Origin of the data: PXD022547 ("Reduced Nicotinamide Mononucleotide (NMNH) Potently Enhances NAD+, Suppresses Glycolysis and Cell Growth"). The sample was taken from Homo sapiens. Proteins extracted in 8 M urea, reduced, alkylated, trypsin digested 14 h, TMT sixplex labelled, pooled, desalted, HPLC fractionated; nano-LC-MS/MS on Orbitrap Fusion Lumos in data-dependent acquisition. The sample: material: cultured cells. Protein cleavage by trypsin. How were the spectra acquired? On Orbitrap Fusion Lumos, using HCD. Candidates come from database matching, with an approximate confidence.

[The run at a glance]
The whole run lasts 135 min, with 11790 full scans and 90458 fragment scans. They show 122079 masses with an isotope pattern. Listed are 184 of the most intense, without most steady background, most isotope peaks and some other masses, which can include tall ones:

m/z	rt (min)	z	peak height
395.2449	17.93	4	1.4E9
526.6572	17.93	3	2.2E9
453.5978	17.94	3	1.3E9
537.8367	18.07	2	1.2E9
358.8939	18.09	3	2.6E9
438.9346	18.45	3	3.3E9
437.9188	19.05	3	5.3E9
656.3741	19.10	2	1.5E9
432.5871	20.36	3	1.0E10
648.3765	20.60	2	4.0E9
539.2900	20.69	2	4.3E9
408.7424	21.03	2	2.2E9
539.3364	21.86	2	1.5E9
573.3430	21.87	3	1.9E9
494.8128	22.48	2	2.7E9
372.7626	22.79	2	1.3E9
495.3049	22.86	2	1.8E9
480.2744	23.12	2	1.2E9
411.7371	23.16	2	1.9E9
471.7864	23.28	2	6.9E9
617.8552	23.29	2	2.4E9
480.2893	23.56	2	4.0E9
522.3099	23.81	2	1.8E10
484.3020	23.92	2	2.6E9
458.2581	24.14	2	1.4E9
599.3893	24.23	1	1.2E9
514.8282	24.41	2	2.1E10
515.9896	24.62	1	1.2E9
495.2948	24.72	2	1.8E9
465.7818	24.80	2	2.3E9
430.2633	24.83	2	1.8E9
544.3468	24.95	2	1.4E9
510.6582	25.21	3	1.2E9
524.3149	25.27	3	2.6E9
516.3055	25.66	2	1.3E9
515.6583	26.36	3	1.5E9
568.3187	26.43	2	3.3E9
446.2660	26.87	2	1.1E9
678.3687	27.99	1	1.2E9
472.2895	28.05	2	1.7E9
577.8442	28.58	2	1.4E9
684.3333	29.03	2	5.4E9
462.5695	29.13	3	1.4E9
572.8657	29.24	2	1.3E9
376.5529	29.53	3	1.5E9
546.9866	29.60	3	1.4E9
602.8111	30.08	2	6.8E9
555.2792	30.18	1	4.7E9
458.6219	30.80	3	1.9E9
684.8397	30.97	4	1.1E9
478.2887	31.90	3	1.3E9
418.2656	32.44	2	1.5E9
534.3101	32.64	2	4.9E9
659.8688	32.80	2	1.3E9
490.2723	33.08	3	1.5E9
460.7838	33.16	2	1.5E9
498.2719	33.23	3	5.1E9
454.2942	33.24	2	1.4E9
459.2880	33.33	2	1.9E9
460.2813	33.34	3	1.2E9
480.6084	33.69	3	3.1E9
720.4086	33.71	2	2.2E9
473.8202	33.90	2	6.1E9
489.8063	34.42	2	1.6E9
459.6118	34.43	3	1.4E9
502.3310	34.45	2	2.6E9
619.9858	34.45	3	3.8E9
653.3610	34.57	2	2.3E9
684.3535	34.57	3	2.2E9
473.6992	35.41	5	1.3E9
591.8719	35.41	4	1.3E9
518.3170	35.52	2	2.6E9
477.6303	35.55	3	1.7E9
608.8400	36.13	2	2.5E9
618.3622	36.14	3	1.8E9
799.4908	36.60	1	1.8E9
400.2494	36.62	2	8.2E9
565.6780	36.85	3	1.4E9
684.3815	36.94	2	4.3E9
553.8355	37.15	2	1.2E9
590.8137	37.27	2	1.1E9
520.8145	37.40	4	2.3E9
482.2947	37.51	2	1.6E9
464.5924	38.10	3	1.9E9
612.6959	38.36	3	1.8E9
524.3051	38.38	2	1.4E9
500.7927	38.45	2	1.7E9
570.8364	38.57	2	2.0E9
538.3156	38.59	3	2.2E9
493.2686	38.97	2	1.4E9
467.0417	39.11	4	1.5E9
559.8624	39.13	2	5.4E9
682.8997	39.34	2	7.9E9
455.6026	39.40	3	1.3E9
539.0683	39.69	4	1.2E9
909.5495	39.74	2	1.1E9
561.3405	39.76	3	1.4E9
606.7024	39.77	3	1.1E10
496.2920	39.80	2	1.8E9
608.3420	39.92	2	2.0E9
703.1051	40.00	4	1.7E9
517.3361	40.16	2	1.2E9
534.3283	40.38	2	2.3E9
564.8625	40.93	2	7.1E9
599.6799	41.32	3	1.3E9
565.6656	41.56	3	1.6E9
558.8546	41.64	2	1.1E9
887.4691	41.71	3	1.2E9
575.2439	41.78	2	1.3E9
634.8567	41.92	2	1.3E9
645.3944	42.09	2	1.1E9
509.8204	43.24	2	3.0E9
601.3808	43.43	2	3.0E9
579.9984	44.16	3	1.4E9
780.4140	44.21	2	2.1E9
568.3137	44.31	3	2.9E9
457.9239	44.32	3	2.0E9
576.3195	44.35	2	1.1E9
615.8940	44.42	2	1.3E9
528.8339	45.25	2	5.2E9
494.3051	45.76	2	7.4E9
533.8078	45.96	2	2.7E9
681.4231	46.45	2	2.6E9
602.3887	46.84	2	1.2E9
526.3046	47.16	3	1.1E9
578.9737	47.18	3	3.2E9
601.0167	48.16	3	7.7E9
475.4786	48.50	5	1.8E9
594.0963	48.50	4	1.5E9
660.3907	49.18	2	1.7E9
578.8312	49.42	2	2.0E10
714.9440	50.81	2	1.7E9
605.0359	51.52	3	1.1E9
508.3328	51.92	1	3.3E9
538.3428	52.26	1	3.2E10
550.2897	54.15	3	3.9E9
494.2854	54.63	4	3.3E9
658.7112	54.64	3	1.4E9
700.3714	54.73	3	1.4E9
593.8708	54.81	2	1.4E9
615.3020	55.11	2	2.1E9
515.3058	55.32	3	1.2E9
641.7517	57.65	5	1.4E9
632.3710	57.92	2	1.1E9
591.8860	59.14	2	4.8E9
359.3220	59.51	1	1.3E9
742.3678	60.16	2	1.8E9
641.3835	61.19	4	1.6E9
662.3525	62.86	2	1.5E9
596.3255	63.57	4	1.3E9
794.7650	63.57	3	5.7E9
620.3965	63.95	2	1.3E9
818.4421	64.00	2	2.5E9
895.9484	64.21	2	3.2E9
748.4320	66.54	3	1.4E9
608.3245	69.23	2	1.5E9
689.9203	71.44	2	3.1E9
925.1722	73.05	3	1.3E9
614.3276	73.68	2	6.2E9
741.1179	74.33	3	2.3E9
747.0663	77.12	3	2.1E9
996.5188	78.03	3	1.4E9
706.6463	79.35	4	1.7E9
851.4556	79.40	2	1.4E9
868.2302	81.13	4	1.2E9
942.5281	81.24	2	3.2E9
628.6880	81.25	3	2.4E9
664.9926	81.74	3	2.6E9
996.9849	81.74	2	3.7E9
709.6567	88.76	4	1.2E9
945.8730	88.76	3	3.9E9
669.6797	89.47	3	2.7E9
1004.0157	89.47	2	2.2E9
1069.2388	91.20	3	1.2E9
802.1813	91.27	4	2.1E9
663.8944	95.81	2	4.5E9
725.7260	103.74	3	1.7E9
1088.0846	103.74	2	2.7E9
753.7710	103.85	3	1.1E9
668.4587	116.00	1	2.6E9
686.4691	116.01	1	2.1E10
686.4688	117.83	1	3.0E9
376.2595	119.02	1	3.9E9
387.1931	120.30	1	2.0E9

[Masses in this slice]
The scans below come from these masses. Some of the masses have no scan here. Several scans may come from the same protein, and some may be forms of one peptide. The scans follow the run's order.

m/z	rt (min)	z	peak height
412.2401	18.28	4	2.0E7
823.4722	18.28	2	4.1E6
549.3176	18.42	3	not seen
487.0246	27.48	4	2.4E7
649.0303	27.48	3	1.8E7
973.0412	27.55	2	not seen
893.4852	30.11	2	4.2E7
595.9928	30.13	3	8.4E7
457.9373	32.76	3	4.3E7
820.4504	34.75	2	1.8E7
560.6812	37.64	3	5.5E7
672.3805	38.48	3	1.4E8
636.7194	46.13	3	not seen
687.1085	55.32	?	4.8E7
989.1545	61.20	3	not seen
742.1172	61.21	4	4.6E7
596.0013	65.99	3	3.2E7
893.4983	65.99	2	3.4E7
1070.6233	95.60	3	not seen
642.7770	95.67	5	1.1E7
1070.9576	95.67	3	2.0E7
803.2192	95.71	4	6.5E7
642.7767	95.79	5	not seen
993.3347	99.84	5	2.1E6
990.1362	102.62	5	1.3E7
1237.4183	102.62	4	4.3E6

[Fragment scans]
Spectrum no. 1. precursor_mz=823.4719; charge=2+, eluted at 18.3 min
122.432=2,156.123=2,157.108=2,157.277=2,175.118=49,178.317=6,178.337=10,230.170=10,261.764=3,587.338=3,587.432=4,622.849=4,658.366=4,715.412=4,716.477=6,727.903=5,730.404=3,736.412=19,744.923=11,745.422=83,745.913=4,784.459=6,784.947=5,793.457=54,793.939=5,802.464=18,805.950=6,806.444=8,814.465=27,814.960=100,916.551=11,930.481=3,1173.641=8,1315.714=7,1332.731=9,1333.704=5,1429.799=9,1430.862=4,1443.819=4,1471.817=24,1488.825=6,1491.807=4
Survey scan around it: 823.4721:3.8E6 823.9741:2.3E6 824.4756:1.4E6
Assignments: y1 (175.118), y6 (730.404), y8 (930.481), b1 (587.432), b2 (716.477), b4 (916.551), b6 (1173.641), b6^2 (587.338), b7^2 (622.849), b8 (1315.714), b8^2 (658.366), b9 (1471.817), b9^2 (736.412), y1-H2O (157.108), b9-NH3^2 (727.903), p-H2O^2 (814.465), p-NH3^2 (814.960), intact tag (230.170)
Top hit: (tmt)-K(tmt)EAEQEAARR
Conf.: high

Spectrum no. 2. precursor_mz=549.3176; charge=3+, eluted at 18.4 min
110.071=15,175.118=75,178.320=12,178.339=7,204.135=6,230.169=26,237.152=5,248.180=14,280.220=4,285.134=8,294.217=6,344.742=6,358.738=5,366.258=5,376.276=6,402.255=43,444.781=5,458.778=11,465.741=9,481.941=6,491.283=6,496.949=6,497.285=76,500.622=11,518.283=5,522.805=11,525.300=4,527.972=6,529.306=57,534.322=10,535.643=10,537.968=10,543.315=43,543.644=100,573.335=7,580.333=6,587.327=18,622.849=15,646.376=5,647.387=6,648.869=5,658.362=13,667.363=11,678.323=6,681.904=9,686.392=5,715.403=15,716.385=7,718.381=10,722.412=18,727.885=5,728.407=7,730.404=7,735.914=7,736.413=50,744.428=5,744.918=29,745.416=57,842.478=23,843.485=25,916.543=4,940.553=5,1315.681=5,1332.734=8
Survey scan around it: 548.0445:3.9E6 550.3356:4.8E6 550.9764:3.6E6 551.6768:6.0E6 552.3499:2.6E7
Same neutral mass as scan 1, at another charge and at about the same time. The peaks in common include that scan's b4, b6^2, b7^2, b8^2, b9^2, y1 and y6.
Assignments: y1 (175.118), y3 (402.255), y4^2 (237.152), y6 (730.404), y8^2 (465.741), b1^2 (294.217), b2^2 (358.738), b4 (916.543), b4^2 (458.778), b5^2 (522.805), b6^2 (587.327), b7^2 (622.849), b8^2 (658.362), b9^2 (736.413), p-H2O^3 (543.315), p-NH3^3 (543.644), intact tag (230.169)
Top hit: (tmt)-K(tmt)EAEQEAARR
Conf.: high

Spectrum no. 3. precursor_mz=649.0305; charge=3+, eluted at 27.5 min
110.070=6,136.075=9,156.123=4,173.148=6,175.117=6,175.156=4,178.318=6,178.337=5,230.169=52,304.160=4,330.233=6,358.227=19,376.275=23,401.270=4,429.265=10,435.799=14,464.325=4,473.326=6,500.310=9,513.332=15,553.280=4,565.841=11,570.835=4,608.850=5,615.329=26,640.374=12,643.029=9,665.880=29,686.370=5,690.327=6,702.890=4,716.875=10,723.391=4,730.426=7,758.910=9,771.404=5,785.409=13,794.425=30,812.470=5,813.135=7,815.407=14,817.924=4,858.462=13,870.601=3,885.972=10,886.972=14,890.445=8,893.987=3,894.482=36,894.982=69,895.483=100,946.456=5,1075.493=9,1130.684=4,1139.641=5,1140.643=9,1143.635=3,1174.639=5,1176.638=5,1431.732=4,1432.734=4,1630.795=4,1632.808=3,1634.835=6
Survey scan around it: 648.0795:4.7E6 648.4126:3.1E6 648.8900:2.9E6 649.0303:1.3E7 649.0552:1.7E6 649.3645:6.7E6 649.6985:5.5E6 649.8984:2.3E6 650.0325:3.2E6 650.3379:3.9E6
Assignments: y1 (376.275), y2 (513.332), y3 (870.601), y3^2 (435.799), y5 (1130.684), y5^2 (565.841), y7^2 (665.880), y8^2 (723.391), y9^2 (758.910), y10^2 (794.425), b1 (358.227), b2 (429.265), b3 (500.310), b4 (615.329), b5 (686.370), b6 (815.407), b7 (946.456), b8 (1075.493), b9 (1432.734), b9^2 (716.875), b10^2 (785.409), a1 (330.233), a2 (401.270), p-H2O^3 (643.029), immonium H (110.070), intact tag (230.169)
Top hit: (tmt)-QAADAEMEK(tmt)HK(tmt)
Conf.: high

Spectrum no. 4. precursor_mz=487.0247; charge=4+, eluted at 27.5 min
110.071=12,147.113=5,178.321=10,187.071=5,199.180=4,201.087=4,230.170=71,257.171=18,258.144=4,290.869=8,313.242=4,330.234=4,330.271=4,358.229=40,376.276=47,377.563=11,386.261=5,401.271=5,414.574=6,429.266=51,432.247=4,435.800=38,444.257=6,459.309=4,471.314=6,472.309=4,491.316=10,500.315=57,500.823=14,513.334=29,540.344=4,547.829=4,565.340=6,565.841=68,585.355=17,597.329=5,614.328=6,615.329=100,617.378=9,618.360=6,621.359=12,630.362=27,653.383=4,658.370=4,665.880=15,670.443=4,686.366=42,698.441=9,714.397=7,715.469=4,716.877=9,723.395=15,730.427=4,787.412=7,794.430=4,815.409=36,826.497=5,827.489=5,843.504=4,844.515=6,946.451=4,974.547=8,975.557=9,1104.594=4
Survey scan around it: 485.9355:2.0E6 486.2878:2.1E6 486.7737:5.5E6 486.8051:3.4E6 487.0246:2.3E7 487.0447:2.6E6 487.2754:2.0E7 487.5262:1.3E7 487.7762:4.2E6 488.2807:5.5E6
Same neutral mass as scan 3, in a different charge state and at about the same time. Recurring here: scan 3's b9^2, y1, y2, y3^2, y5^2, y7^2, y8^2 and y10^2.
Assignments: y1 (376.276), y2 (513.334), y2^2 (257.171), y3^2 (435.800), y3^3 (290.869), y5^2 (565.841), y5^3 (377.563), y6^2 (630.362), y7^2 (665.880), y7^3 (444.257), y8^2 (723.395), y10^2 (794.430), b1 (358.229), b2 (429.266), b4 (615.329), b5 (686.366), b6 (815.409), b7 (946.451), b9^2 (716.877), y4-H2O^2 (491.316), y6-H2O^2 (621.359), a1 (330.234), a2 (401.271), a3 (472.309), a5 (658.370), a6 (787.412), internal-AD (187.071), internal-AE (201.087), immonium H (110.071), intact tag (230.170)
Top hit: (tmt)-QAADAEMEK(tmt)HK(tmt)
Conf.: high

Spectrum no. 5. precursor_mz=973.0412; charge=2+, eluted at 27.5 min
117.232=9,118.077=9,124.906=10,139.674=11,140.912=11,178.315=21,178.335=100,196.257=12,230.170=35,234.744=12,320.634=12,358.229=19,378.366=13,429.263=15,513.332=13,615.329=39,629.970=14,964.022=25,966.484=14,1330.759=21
Same neutral mass as scan 3, at another charge and at about the same time. Recurring here: that scan's b1, b2, b4 and y2.
Assignments: y2 (513.332), y7 (1330.759), b1 (358.229), b2 (429.263), b4 (615.329), p-H2O^2 (964.022), intact tag (230.170)
Top hit: (tmt)-QAADAEMEK(tmt)HK(tmt)
Conf.: fairly high

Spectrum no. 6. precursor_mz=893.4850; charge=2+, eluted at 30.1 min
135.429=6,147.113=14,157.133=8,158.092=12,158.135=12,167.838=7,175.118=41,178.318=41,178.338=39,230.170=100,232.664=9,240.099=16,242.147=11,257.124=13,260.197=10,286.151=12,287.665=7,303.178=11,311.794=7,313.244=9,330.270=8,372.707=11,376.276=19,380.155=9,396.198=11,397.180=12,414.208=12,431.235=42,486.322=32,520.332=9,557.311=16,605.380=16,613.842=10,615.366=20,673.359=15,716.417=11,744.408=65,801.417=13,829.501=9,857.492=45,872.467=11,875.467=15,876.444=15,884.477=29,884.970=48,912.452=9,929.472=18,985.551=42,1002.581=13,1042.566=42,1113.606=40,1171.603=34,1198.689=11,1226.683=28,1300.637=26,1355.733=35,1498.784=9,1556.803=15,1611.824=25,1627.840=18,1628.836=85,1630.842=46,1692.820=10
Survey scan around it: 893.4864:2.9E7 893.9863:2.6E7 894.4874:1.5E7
Assignments: y1 (175.118), y2 (303.178), y3 (431.235), y5 (673.359), y6 (801.417), y7 (929.472), y8 (1042.566), y9 (1171.603), y10 (1300.637), b2 (486.322), b3 (615.366), b4 (744.408), b5 (857.492), b6 (985.551), b7 (1113.606), b7^2 (557.311), b8 (1226.683), b8^2 (613.842), b9 (1355.733), y1-NH3 (158.092), y2-NH3 (286.151), y3-NH3 (414.208), y7-NH3 (912.452), a1 (330.270), a4 (716.417), a5 (829.501), a8 (1198.689), p-H2O^2 (884.477), p-NH3^2 (884.970), internal-QQ (257.124), intact tag (230.170)
Top hit: K(tmt)QEELQQLEQQR
Conf.: fairly high

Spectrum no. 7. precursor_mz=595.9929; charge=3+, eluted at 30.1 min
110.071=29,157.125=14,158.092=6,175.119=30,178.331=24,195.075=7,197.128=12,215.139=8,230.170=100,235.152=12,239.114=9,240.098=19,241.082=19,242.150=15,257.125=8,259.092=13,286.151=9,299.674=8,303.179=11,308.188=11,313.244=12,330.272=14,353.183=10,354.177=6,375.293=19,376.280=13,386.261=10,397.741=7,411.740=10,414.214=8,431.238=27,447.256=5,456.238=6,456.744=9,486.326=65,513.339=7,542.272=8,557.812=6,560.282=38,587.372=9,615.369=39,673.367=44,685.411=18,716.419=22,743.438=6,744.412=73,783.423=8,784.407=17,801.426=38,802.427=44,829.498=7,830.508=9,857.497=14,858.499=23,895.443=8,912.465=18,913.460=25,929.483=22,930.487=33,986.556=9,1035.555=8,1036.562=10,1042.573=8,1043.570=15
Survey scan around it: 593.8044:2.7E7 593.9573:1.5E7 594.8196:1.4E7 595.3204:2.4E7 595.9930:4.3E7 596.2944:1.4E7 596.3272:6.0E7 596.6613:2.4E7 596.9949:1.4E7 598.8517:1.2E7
The same neutral mass as scan 6, in a different charge state and at about the same time. The peaks in common include that scan's b5, y1, y2, y3, y5, y6, y7 and y8.
Assignments: y1 (175.119), y2 (303.179), y3 (431.238), y4 (560.282), y5 (673.367), y6 (801.426), y7 (929.483), y8 (1042.573), b2 (486.326), b3 (615.369), b3^2 (308.188), b4 (744.412), b5 (857.497), y1-NH3 (158.092), y2-NH3 (286.151), y3-NH3 (414.214), y4-H2O (542.272), y7-NH3 (912.465), y7-H2O^2 (456.238), b2-NH3^2 (235.152), b3-NH3^2 (299.674), a1 (330.272), a3 (587.372), a4 (716.419), a5 (829.498), internal-EE-H2O (241.082), internal-LQ (242.150), internal-QQ (257.125), internal-EE (259.092), intact tag (230.170)
Top hit: K(tmt)QEELQQLEQQR
Conf.: high

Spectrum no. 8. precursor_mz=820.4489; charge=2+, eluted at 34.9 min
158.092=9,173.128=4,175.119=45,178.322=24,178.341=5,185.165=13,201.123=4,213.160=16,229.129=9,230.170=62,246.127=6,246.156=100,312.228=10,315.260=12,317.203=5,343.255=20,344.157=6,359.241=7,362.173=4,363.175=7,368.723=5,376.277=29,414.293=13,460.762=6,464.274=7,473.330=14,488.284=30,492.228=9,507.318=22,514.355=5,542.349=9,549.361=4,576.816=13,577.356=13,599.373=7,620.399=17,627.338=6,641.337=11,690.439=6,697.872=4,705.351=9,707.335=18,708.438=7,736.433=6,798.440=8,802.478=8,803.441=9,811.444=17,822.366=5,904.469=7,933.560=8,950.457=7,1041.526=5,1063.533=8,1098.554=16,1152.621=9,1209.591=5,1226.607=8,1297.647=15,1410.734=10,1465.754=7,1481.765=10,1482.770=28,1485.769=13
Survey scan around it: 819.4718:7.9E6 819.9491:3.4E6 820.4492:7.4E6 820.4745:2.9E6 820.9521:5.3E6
Assignments: y1 (175.119), y2 (246.156), y3 (359.241), y4 (488.284), y8 (904.469), y9 (1041.526), y10 (1098.554), y11 (1226.607), y12 (1297.647), b1 (343.255), b2 (414.293), b3 (542.349), b4 (599.373), b5 (736.433), b9 (1152.621), b9^2 (576.816), b10^2 (641.337), b11^2 (697.872), y1-NH3 (158.092), y2-NH3 (229.129), y11-NH3 (1209.591), b7-H2O^2 (460.762), a1 (315.260), a3 (514.355), a5 (708.438), p-H2O^2 (811.444), internal-TV-CO (173.128), internal-TV (201.123), intact tag (230.170)
Top hit: (tmt)-LAQGHTTVDELAR
Conf.: high

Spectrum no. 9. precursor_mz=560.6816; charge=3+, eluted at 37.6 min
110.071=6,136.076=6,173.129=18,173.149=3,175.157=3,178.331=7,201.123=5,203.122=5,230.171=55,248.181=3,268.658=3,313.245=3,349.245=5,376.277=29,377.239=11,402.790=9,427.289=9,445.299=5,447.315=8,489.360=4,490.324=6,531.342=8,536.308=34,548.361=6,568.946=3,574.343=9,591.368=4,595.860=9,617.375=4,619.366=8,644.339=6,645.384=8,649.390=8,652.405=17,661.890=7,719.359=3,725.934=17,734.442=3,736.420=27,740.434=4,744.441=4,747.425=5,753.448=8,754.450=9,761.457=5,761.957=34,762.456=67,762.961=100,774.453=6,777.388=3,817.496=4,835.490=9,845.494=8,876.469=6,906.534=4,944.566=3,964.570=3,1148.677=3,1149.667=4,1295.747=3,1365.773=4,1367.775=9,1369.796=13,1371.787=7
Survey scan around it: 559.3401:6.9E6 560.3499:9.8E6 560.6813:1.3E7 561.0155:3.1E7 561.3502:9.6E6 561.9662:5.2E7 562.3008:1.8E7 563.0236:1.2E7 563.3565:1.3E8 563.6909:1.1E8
Assignments: y1 (376.277), y2 (447.315), y3^2 (402.790), y5^2 (531.342), y6^2 (595.860), y7^2 (652.405), b1 (377.239), b2 (490.324), b3 (619.366), b4 (747.425), b5 (876.469), a1 (349.245), a3 (591.368), intact tag (230.171)
Top hit: (tmt)-FIEQEK(tmt)AK(tmt)
Conf.: high

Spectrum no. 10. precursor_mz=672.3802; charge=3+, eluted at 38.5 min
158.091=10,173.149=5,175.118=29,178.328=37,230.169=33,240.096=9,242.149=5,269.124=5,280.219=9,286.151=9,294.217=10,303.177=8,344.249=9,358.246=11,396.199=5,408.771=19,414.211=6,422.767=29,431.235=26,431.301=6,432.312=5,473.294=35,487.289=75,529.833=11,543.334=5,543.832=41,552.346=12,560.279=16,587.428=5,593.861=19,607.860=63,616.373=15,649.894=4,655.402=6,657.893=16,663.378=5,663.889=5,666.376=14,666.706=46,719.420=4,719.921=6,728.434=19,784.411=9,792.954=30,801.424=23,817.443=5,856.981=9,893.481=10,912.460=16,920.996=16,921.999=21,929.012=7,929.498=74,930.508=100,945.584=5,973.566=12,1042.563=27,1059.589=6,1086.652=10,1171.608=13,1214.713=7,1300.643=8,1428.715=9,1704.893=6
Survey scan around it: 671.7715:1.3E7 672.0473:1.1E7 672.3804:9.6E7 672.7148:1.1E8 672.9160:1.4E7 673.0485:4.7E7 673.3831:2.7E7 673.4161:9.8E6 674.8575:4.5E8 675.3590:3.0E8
Against scan 7, this peptide measures about 229.16 Da heavier. Shared peaks include that scan's y1, y2, y3, y4, y6 and y8. Shifted by that mass, divided by the ion's charge: that scan's b3^2 to 422.767, b4 to 973.566, b5 to 1086.652.
Assignments: y1 (175.118), y2 (303.177), y3 (431.235), y4 (560.279), y6 (801.424), y8 (1042.563), y9 (1171.608), y10 (1300.643), y11 (1428.715), b1 (587.428), b1^2 (294.217), b2^2 (358.246), b3^2 (422.767), b4 (973.566), b4^2 (487.289), b5 (1086.652), b5^2 (543.832), b6 (1214.713), b6^2 (607.860), b8^2 (728.434), b9^2 (792.954), b10^2 (856.981), y1-NH3 (158.091), y2-NH3 (286.151), y3-NH3 (414.211), y7-NH3 (912.460), b7-NH3^2 (663.378), b8-H2O^2 (719.420), b8-NH3^2 (719.921), p-H2O^3 (666.376), p-NH3^3 (666.706), internal-LQ (242.149), intact tag (230.169)
Top hit: (tmt)-K(tmt)QEELQQLEQQR
Conf.: high

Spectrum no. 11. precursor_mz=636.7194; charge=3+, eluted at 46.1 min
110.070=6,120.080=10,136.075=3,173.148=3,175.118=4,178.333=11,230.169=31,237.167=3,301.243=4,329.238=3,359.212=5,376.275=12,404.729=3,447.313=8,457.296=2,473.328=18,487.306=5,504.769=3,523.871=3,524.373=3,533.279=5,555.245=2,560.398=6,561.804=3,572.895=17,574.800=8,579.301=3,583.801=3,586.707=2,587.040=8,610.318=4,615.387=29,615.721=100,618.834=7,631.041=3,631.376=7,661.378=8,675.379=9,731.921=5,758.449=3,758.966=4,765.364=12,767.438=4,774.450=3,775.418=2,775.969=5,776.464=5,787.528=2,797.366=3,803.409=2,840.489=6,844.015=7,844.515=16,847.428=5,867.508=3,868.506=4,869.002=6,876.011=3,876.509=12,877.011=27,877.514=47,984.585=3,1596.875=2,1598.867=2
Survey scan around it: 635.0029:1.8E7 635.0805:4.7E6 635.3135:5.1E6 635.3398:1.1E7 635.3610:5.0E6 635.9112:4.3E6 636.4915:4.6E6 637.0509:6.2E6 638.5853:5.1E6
Assignments: y1 (376.275), y5^2 (523.871), b1 (329.238), b2 (457.296), a1 (301.243), p-CH4SO^3 (615.387), p-NH3^3 (631.041), intact tag (230.169), y5^2 13C (524.373)
Top hit: (tmt)-VQM(ox)EELSK(tmt)LK(tmt)
Conf.: fairly high
Looks chimeric with: (tmt)-EGYADK(tmt)NLIAK(tmt) [z=3] - y2 (447.313), y3 (560.398), b3 (579.301), b5 (765.364), y5 (787.528)

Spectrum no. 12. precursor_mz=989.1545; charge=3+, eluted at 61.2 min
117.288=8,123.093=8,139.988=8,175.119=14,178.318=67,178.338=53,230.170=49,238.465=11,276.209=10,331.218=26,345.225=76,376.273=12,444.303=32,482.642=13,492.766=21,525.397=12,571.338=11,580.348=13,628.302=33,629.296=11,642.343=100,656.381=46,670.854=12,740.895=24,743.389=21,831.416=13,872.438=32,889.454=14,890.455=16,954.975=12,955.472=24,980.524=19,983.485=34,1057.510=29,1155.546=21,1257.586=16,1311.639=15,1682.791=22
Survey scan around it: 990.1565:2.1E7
Assignments: y1 (175.119), y3 (345.225), y7 (831.416), y9 (1057.510), y11 (1257.586), y11^2 (629.296), y16 (1682.791), y22^2 (1155.546), b1 (331.218), b2 (444.303), b4 (656.381), b7^2 (492.766), b10^2 (642.343), b11^2 (670.854), b16^2 (890.455), b17^2 (954.975), p-NH3^3 (983.485), intact tag (230.170), b17^2 13C (955.472)
Top hit: (tmt)-TLPN(deam)GRDALDGPAAEAEPEHSFDGLR
Conf.: fairly high

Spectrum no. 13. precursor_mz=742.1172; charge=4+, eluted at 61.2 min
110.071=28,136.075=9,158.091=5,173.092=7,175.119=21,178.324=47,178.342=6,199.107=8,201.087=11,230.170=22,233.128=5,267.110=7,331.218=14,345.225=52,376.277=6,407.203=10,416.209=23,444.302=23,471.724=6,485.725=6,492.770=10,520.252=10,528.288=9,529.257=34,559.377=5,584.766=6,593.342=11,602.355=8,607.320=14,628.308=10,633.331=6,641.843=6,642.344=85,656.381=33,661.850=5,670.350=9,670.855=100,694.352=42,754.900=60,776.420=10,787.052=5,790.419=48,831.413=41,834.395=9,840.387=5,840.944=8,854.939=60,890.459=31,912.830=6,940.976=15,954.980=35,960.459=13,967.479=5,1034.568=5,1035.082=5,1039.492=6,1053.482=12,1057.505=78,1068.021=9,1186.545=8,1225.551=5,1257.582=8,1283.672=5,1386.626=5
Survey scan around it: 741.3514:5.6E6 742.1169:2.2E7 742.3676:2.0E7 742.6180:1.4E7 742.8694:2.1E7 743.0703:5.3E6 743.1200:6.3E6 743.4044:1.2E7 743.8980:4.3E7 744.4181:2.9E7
Same neutral mass as scan 12, at another charge and at about the same time. Recurring here: scan 12's b11^2, b16^2, b17^2, y1, y3, y7, y9 and y11.
Assignments: y1 (175.119), y3 (345.225), y5 (607.320), y6 (694.352), y7 (831.413), y7^2 (416.209), y8 (960.459), y9 (1057.505), y9^2 (529.257), y10 (1186.545), y11 (1257.582), y12 (1386.626), b1 (331.218), b2 (444.302), b4 (656.381), b7^2 (492.770), b8^2 (528.288), b10 (1283.672), b10^2 (642.344), b11^2 (670.855), b13^2 (754.900), b14^2 (790.419), b15^2 (854.939), b16^2 (890.459), b17^2 (954.980), b19^2 (1068.021), b21^3 (787.052), y1-NH3 (158.091), y7-H2O^2 (407.203), y8-H2O^2 (471.724), y9-H2O (1039.492), y9-H2O^2 (520.252), b11-H2O^2 (661.850), internal-AE-CO (173.092), internal-AE (201.087), internal-EH (267.110), immonium H (110.071), intact tag (230.170)
Top hit: (tmt)-TLPN(deam)GRDALDGPAAEAEPEHSFDGLR
Conf.: high

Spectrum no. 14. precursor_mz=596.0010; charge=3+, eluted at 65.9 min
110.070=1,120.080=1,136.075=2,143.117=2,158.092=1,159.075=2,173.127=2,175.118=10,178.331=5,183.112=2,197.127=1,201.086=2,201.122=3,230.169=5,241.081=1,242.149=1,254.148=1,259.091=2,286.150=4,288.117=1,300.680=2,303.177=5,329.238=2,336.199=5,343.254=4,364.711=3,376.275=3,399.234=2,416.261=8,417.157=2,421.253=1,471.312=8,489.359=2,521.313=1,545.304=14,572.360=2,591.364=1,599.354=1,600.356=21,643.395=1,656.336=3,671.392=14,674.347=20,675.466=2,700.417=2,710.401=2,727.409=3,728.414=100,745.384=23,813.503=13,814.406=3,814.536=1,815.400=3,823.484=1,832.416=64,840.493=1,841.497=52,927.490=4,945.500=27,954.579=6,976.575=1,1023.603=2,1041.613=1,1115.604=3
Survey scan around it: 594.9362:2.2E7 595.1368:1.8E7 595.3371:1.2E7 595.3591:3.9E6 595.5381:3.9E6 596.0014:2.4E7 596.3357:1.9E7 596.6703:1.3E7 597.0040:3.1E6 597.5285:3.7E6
Assignments: y1 (175.118), y2 (303.177), y3 (416.261), y4 (545.304), y5 (674.347), y6 (745.384), y7 (832.416), y8 (945.500), y10 (1115.604), b1 (343.254), b2 (471.312), b3 (600.356), b4 (671.392), b5 (728.414), b6 (841.497), b7 (954.579), b8 (1041.613), y1-NH3 (158.092), y2-NH3 (286.150), y3-NH3 (399.234), y5-H2O (656.336), y7-H2O (814.406), y8-H2O (927.490), b5-H2O (710.401), b6-H2O (823.484), b8-H2O (1023.603), a3 (572.360), a4 (643.395), a5 (700.417), a6 (813.503), internal-SA (159.075), internal-LS-CO (173.127), internal-LS-H2O (183.112), internal-EA (201.086), internal-LS (201.122), internal-EE-H2O (241.081), internal-LQ (242.149), internal-EE (259.091), internal-SAE (288.117), intact tag (230.169)
Top hit: (tmt)-LQEAGILSAEELQR
Conf.: high

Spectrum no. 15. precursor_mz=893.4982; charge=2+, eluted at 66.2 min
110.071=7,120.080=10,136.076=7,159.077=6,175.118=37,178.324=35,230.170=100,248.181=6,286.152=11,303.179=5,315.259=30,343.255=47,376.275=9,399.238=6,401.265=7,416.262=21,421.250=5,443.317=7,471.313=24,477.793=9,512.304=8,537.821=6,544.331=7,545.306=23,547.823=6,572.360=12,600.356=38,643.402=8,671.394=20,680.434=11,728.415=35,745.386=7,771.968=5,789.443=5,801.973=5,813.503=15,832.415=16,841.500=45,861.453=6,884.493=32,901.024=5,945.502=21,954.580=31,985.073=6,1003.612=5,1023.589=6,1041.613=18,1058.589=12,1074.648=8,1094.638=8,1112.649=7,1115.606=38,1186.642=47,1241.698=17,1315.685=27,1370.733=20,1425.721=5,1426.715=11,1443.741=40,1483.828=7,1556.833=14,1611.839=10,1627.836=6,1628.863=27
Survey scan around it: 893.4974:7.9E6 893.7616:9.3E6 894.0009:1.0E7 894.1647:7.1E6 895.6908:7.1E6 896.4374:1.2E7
Same neutral mass as scan 14, in a different charge state and at about the same time. Recurring here: that scan's y1, y2, y3, y4, y6, y7, y8 and y10.
Assignments: y1 (175.118), y2 (303.179), y3 (416.262), y4 (545.306), y6 (745.386), y7 (832.415), y8 (945.502), y9 (1058.589), y10 (1115.606), y11 (1186.642), y12 (1315.685), y13 (1443.741), b1 (343.255), b2 (471.313), b3 (600.356), b4 (671.394), b5 (728.415), b6 (841.500), b7 (954.580), b8 (1041.613), b9 (1112.649), b10 (1241.698), b11 (1370.733), b12 (1483.828), y2-NH3 (286.152), y3-NH3 (399.238), y13-H2O (1425.721), y13-NH3 (1426.715), b9-H2O (1094.638), a1 (315.259), a2 (443.317), a3 (572.360), a4 (643.402), a6 (813.503), p-H2O^2 (884.493), internal-SA (159.077), intact tag (230.170)
Top hit: (tmt)-LQEAGILSAEELQR
Conf.: high

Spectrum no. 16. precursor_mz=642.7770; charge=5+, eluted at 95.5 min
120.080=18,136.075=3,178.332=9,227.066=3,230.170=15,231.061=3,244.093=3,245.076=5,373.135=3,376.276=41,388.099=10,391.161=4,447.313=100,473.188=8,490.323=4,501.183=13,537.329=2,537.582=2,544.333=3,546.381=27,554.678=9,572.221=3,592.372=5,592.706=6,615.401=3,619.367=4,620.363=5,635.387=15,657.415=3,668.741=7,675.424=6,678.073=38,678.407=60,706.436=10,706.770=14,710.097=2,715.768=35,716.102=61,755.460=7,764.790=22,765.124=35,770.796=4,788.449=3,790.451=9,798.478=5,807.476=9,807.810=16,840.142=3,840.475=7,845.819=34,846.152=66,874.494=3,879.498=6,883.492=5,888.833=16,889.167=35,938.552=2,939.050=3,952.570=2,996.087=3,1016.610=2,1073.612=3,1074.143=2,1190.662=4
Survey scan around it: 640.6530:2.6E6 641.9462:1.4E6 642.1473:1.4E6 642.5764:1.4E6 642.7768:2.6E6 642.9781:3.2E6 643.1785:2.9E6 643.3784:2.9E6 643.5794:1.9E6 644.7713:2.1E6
Compared with scan 9, the neutral mass is about 1529.83 Da heavier. Recurring here: scan 9's b2, b3, y1 and y2.
Assignments: y1 (376.276), y2 (447.313), y3 (546.381), y4 (675.424), y5 (790.451), b2 (490.323), b3 (619.367), b8^3 (554.678), b9^3 (592.372), b10^2 (952.570), b10^3 (635.387), b11^2 (1016.610), b11^3 (678.073), b12^3 (715.768), b13^3 (764.790), b14^3 (807.476), b15^3 (845.819), b16^3 (888.833), y4-H2O (657.415), internal-DE-H2O (227.066), internal-QD (244.093), internal-DE (245.076), internal-QDE (373.135), internal-FQD (391.161), immonium F (120.080), intact tag (230.170), b9^3 13C (592.706), b11^3 13C (678.407), b12^3 13C (716.102), b13^3 13C (765.124), b14^3 13C (807.810), b15^3 13C (846.152), b16^3 13C (889.167)
Top hit: (tmt)-FIEQEK(tmt)AK(tmt)LEQLFQDEVAK(tmt)
Conf.: high

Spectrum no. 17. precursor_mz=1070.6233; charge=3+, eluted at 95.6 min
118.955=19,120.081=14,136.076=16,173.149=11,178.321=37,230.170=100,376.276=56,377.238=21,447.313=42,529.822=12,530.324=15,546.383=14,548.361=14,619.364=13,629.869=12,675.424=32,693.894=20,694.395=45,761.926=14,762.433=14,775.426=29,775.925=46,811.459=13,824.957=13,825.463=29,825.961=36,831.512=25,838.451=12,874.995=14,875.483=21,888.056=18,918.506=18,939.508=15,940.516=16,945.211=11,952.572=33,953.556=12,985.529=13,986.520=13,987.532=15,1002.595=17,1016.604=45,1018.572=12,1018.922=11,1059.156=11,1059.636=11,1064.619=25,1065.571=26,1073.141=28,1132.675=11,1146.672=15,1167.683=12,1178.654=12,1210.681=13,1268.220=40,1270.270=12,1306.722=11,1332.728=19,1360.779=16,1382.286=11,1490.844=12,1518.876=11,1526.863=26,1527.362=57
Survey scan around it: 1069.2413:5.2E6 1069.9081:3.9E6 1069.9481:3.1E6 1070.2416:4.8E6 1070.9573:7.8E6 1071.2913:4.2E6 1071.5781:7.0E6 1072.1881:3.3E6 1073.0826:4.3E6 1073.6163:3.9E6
Same neutral mass as scan 16, in a different charge state and at about the same time. The peaks in common include that scan's b3, b10^2, b11^2, y1, y2, y3 and y4.
Assignments: y1 (376.276), y2 (447.313), y3 (546.383), y4 (675.424), y6 (918.506), y7 (1065.571), y8 (1178.654), y9 (1306.722), y12^2 (953.556), y14^2 (1167.683), y17^2 (1360.779), y18^3 (945.211), b1 (377.238), b3 (619.364), b8^2 (831.512), b9^2 (888.056), b10^2 (952.572), b11^2 (1016.604), b12^2 (1073.141), b13^2 (1146.672), b15^2 (1268.220), b16^2 (1332.728), b17^2 (1382.286), p-H2O^3 (1064.619), immonium F (120.081), intact tag (230.170)
Top hit: (tmt)-FIEQEK(tmt)AK(tmt)LEQLFQDEVAK(tmt)
Conf.: high

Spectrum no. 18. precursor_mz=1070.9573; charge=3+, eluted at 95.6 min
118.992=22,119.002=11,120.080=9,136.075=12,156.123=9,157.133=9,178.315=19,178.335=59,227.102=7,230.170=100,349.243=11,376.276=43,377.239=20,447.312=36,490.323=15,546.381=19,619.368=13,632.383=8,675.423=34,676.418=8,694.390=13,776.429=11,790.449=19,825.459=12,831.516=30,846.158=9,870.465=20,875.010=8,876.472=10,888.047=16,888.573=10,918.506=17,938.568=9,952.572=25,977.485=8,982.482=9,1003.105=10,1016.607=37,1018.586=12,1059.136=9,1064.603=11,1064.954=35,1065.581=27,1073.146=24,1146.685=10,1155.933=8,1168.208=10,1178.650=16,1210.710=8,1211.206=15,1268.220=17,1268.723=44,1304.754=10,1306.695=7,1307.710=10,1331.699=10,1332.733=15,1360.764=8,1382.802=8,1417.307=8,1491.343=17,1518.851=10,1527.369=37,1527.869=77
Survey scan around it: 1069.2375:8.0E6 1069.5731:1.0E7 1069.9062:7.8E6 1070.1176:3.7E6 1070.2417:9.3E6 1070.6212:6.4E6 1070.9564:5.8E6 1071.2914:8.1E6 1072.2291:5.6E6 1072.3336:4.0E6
Assignments: y1 (376.276), y2 (447.312), y3 (546.381), y4 (675.423), y5 (790.449), y6 (918.506), y7 (1065.581), y8 (1178.650), y9 (1306.695), y17^2 (1360.764), y18^2 (1417.307), b1 (377.239), b2 (490.323), b3 (619.368), b5 (876.472), b7 (1304.754), b8^2 (831.516), b9^2 (888.047), b10^2 (952.572), b11^2 (1016.607), b12^2 (1073.146), b13^2 (1146.685), b14^2 (1210.710), b15^2 (1268.220), b16^2 (1332.733), a1 (349.243), p-H2O^3 (1064.603), p-NH3^3 (1064.954), immonium F (120.080), intact tag (230.170), b14^2 13C (1211.206), b15^2 13C (1268.723)
Top hit: (tmt)-FIEQEK(tmt)AK(tmt)LEQLFQDEVAK(tmt) with an M+1 precursor
Conf.: high

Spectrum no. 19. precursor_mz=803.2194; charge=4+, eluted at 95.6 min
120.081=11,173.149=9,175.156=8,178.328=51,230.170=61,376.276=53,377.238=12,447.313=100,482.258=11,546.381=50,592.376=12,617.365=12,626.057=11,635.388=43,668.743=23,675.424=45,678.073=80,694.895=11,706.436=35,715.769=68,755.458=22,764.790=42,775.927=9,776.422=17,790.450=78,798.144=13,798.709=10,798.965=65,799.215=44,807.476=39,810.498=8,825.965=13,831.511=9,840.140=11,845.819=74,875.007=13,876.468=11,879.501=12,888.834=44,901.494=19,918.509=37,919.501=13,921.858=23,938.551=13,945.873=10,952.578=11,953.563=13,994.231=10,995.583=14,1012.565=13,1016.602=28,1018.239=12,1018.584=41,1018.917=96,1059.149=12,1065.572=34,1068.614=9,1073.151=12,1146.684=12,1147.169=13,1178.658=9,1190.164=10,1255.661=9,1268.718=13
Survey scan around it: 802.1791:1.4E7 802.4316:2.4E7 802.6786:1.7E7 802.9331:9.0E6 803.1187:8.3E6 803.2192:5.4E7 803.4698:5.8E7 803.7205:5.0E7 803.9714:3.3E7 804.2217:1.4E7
Same neutral mass as scan 16, at another charge and at about the same time. Recurring here: scan 16's b14^3, b15^3, b16^3, y1, y2, y3, y4 and y5.
Assignments: y1 (376.276), y2 (447.313), y3 (546.381), y4 (675.424), y5 (790.450), y6 (918.509), y7 (1065.572), y8 (1178.658), y12^2 (953.563), b1 (377.238), b5 (876.468), b6^2 (617.365), b8^2 (831.511), b9^3 (592.376), b10^2 (952.578), b10^3 (635.388), b11^2 (1016.602), b11^3 (678.073), b12^2 (1073.151), b12^3 (715.769), b13^2 (1146.684), b13^3 (764.790), b14^3 (807.476), b15^3 (845.819), b16^3 (888.834), b17^3 (921.858), p-H2O^4 (798.709), p-NH3^4 (798.965), immonium F (120.081), intact tag (230.170), p-NH3^4 13C (799.215)
Top hit: (tmt)-FIEQEK(tmt)AK(tmt)LEQLFQDEVAK(tmt)
Conf.: high

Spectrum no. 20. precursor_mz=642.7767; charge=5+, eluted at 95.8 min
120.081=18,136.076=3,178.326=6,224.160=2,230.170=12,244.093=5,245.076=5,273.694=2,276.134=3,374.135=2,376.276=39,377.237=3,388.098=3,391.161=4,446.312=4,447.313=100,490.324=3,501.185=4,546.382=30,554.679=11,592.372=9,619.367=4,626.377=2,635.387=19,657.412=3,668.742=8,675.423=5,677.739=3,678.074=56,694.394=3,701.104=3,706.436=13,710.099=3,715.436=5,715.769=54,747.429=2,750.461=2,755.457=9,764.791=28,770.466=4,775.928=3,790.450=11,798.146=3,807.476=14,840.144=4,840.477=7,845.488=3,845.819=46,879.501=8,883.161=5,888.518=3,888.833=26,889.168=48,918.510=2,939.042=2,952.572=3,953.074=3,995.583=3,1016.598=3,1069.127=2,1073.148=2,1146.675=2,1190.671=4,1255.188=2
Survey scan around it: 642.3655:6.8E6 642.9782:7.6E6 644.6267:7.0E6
The same neutral mass as scan 17, at another charge and at about the same time. The peaks in common include that scan's b11^2, b12^2, b13^2, y1, y2, y3, y4 and y6.
Assignments: y1 (376.276), y2 (447.313), y2^2 (224.160), y3 (546.382), y3^2 (273.694), y4 (675.423), y5 (790.450), y6 (918.510), b1 (377.237), b2 (490.324), b3 (619.367), b4 (747.429), b8^3 (554.679), b9^3 (592.372), b10^2 (952.572), b10^3 (635.387), b11^2 (1016.598), b11^3 (678.074), b12^2 (1073.148), b12^3 (715.769), b13^2 (1146.675), b13^3 (764.791), b14^3 (807.476), b15^3 (845.819), b16^3 (888.833), y4-H2O (657.412), internal-QD (244.093), internal-DE (245.076), internal-FQ (276.134), internal-FQD (391.161), immonium F (120.081), intact tag (230.170), b16^3 13C (889.168), b10^2 13C (953.074)
Top hit: (tmt)-FIEQEK(tmt)AK(tmt)LEQLFQDEVAK(tmt)
Conf.: high

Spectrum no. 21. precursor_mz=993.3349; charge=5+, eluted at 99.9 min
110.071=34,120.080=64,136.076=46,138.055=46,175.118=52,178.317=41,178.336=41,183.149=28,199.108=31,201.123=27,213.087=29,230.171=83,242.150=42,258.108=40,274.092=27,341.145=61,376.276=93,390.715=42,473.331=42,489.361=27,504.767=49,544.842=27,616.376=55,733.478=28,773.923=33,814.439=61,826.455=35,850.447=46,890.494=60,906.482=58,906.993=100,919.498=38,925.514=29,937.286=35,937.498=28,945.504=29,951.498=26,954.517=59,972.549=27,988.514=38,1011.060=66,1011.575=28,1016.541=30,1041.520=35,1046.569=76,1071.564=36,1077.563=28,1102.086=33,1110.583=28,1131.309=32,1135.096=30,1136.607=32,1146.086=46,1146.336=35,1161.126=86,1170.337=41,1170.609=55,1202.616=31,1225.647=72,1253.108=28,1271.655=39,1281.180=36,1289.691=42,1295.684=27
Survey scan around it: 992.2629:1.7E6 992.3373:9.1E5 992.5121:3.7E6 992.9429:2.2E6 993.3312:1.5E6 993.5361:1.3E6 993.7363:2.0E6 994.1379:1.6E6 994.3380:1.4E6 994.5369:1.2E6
Assignments: y1 (175.118), y5 (616.376), y7^2 (544.842), y12^2 (826.455), y13^2 (890.494), y14^2 (954.517), y15^2 (1011.060), y16^2 (1046.569), y18^2 (1161.126), y19^2 (1225.647), y20^2 (1289.691), b11^2 (773.923), b14^2 (951.498), b17^2 (1136.607), y14-H2O^2 (945.504), y17-NH3^2 (1102.086), y20-NH3^2 (1281.180), b12-H2O^2 (814.439), b16-NH3^2 (1071.564), immonium F (120.080), intact tag (230.171)
Top hit: LLQLK(tmt)SEEM(ox)QTVQQEQLLQETQALQQSFLSEK(tmt)DSLLQR
Conf.: fairly high

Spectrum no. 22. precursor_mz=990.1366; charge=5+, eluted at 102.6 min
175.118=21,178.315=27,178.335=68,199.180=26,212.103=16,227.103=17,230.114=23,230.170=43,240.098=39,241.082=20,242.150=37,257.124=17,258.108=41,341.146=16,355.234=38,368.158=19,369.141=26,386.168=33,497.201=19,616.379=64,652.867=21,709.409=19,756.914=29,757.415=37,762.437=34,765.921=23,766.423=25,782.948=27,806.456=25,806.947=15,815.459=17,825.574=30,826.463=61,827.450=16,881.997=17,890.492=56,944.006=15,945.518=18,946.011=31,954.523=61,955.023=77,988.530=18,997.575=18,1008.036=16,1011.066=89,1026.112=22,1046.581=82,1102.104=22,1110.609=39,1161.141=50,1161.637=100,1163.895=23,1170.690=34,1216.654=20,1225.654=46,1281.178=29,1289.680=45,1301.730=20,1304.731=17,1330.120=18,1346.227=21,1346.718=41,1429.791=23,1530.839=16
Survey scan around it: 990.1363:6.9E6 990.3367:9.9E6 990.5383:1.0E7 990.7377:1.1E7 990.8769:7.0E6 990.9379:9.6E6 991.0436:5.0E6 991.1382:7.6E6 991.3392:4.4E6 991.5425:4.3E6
Relative to scan 21, this peptide measures about 15.99 Da lighter. Recurring here: that scan's y12^2, y13^2, y14^2, y15^2, y16^2, y18^2, y19^2 and y20^2. Moved by the same mass, divided by the ion's charge: that scan's b11^2 to 765.921.
Assignments: y1 (175.118), y5 (616.379), y9 (1304.731), y9^2 (652.867), y10^2 (709.409), y11^2 (782.948), y12^2 (826.463), y13^2 (890.492), y14^2 (954.523), y15^2 (1011.066), y16^2 (1046.581), y17^2 (1110.609), y18^2 (1161.141), y19^2 (1225.654), y20^2 (1289.680), y21^2 (1346.227), b3 (355.234), b5 (825.574), b8 (1170.690), b9 (1301.730), b10 (1429.791), b11 (1530.839), b11^2 (765.921), b12^2 (815.459), b15^2 (1008.036), y14-H2O^2 (945.518), y14-NH3^2 (946.011), y17-NH3^2 (1102.104), y19-H2O^2 (1216.654), y20-NH3^2 (1281.178), b11-H2O^2 (756.914), b11-NH3^2 (757.415), b12-H2O^2 (806.456), b12-NH3^2 (806.947), a2 (199.180), internal-QT-H2O (212.103), internal-QT (230.114), internal-QE-H2O (240.098), internal-LQ (242.150), internal-QQ (257.124), internal-QE (258.108), internal-QQE-H2O (368.158), internal-QQE (386.168), intact tag (230.170), b11^2 13C (766.423), y14^2 13C (955.023), y18^2 13C (1161.637), y21^2 13C (1346.718)
Top hit: LLQLK(tmt)SEEMQTVQQEQLLQETQALQQSFLSEK(tmt)DSLLQR
Conf.: high

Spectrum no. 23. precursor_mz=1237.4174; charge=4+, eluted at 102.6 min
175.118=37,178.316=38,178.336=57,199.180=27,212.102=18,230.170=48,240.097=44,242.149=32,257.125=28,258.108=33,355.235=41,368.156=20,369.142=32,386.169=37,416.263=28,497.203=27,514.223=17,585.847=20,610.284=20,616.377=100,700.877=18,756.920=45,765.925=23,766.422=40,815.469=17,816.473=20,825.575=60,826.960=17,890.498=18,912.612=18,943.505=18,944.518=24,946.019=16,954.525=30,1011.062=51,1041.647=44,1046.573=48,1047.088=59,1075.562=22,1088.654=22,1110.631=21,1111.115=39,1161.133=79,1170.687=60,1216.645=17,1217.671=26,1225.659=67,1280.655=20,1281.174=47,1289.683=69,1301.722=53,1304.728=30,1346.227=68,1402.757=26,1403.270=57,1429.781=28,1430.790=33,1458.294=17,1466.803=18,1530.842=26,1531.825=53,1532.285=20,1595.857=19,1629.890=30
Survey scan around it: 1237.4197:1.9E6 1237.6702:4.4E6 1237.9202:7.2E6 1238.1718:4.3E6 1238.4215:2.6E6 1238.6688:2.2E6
Same neutral mass as scan 22, in a different charge state and at about the same time. Recurring here: scan 22's y14^2, y15^2, y16^2, y17^2, y18^2, y19^2, y20^2 and y21^2.
Assignments: y1 (175.118), y3 (416.263), y5 (616.377), y7 (1088.654), y9 (1304.728), y13^2 (890.498), y14^2 (954.525), y15^2 (1011.062), y16^2 (1046.573), y17^2 (1110.631), y18^2 (1161.133), y19^2 (1225.659), y20^2 (1289.683), y21^2 (1346.227), y22^2 (1402.757), y23^2 (1466.803), b3 (355.235), b5 (825.575), b6 (912.612), b7 (1041.647), b8 (1170.687), b8^2 (585.847), b9 (1301.722), b10 (1429.781), b11 (1530.842), b11^2 (765.925), b12 (1629.890), b12^2 (815.469), b14^2 (943.505), y14-NH3^2 (946.019), y19-H2O^2 (1216.645), y20-NH3^2 (1281.174), y23-NH3^2 (1458.294), b11-H2O^2 (756.920), a2 (199.180), internal-QE-H2O (240.097), internal-LQ (242.149), internal-QQ (257.125), internal-QE (258.108), internal-QQE-H2O (368.156), internal-QQE (386.169), internal-QQEQ (514.223), intact tag (230.170), b11^2 13C (766.422), y22^2 13C (1403.270), b10 13C (1430.790)
Top hit: LLQLK(tmt)SEEMQTVQQEQLLQETQALQQSFLSEK(tmt)DSLLQR
Conf.: high

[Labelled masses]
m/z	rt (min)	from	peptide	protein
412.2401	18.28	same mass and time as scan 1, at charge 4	(tmt)-K(tmt)EAEQEAARR	PLEC
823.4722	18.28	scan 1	(tmt)-K(tmt)EAEQEAARR	PLEC
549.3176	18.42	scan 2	(tmt)-K(tmt)EAEQEAARR	PLEC
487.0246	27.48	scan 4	(tmt)-QAADAEMEK(tmt)HK(tmt)	PLEC
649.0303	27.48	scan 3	(tmt)-QAADAEMEK(tmt)HK(tmt)	PLEC
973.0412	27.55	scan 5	(tmt)-QAADAEMEK(tmt)HK(tmt)	PLEC
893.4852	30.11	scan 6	K(tmt)QEELQQLEQQR	PLEC
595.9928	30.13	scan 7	K(tmt)QEELQQLEQQR	PLEC
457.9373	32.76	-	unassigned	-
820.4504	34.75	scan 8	(tmt)-LAQGHTTVDELAR	PLEC
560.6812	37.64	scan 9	(tmt)-FIEQEK(tmt)AK(tmt)	PLEC
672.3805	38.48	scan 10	(tmt)-K(tmt)QEELQQLEQQR	PLEC
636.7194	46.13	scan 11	(tmt)-VQM(ox)EELSK(tmt)LK(tmt)	PLEC
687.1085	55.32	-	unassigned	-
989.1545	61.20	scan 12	(tmt)-TLPN(deam)GRDALDGPAAEAEPEHSFDGLR	PLEC
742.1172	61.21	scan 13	(tmt)-TLPN(deam)GRDALDGPAAEAEPEHSFDGLR	PLEC
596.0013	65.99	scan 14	(tmt)-LQEAGILSAEELQR	PLEC
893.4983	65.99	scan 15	(tmt)-LQEAGILSAEELQR	PLEC
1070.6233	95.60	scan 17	(tmt)-FIEQEK(tmt)AK(tmt)LEQLFQDEVAK(tmt)	PLEC
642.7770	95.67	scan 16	(tmt)-FIEQEK(tmt)AK(tmt)LEQLFQDEVAK(tmt)	PLEC
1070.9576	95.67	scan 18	(tmt)-FIEQEK(tmt)AK(tmt)LEQLFQDEVAK(tmt) with an M+1 precursor	PLEC
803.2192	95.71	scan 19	(tmt)-FIEQEK(tmt)AK(tmt)LEQLFQDEVAK(tmt)	PLEC
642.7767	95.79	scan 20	(tmt)-FIEQEK(tmt)AK(tmt)LEQLFQDEVAK(tmt)	PLEC
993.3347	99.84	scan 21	LLQLK(tmt)SEEM(ox)QTVQQEQLLQETQALQQSFLSEK(tmt)DSLLQR	PLEC
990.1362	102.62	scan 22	LLQLK(tmt)SEEMQTVQQEQLLQETQALQQSFLSEK(tmt)DSLLQR	PLEC
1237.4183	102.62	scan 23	LLQLK(tmt)SEEMQTVQQEQLLQETQALQQSFLSEK(tmt)DSLLQR	PLEC

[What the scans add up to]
- Scans 1, 2, 3, 4, 5, 6, 7, 8, 9, 10, 11, 12, 13, 14, 15, 16, 17, 18, 19, 20, 21, 22 and 23: 10 peptides of Plectin (PLEC, Q15149). These scans cover residues 2277-2286, 2298-2308, 2372-2381, 2605-2642, 2645-2663, 2706-2717, 2762-2787 and 2795-2821 of its 4684 residues.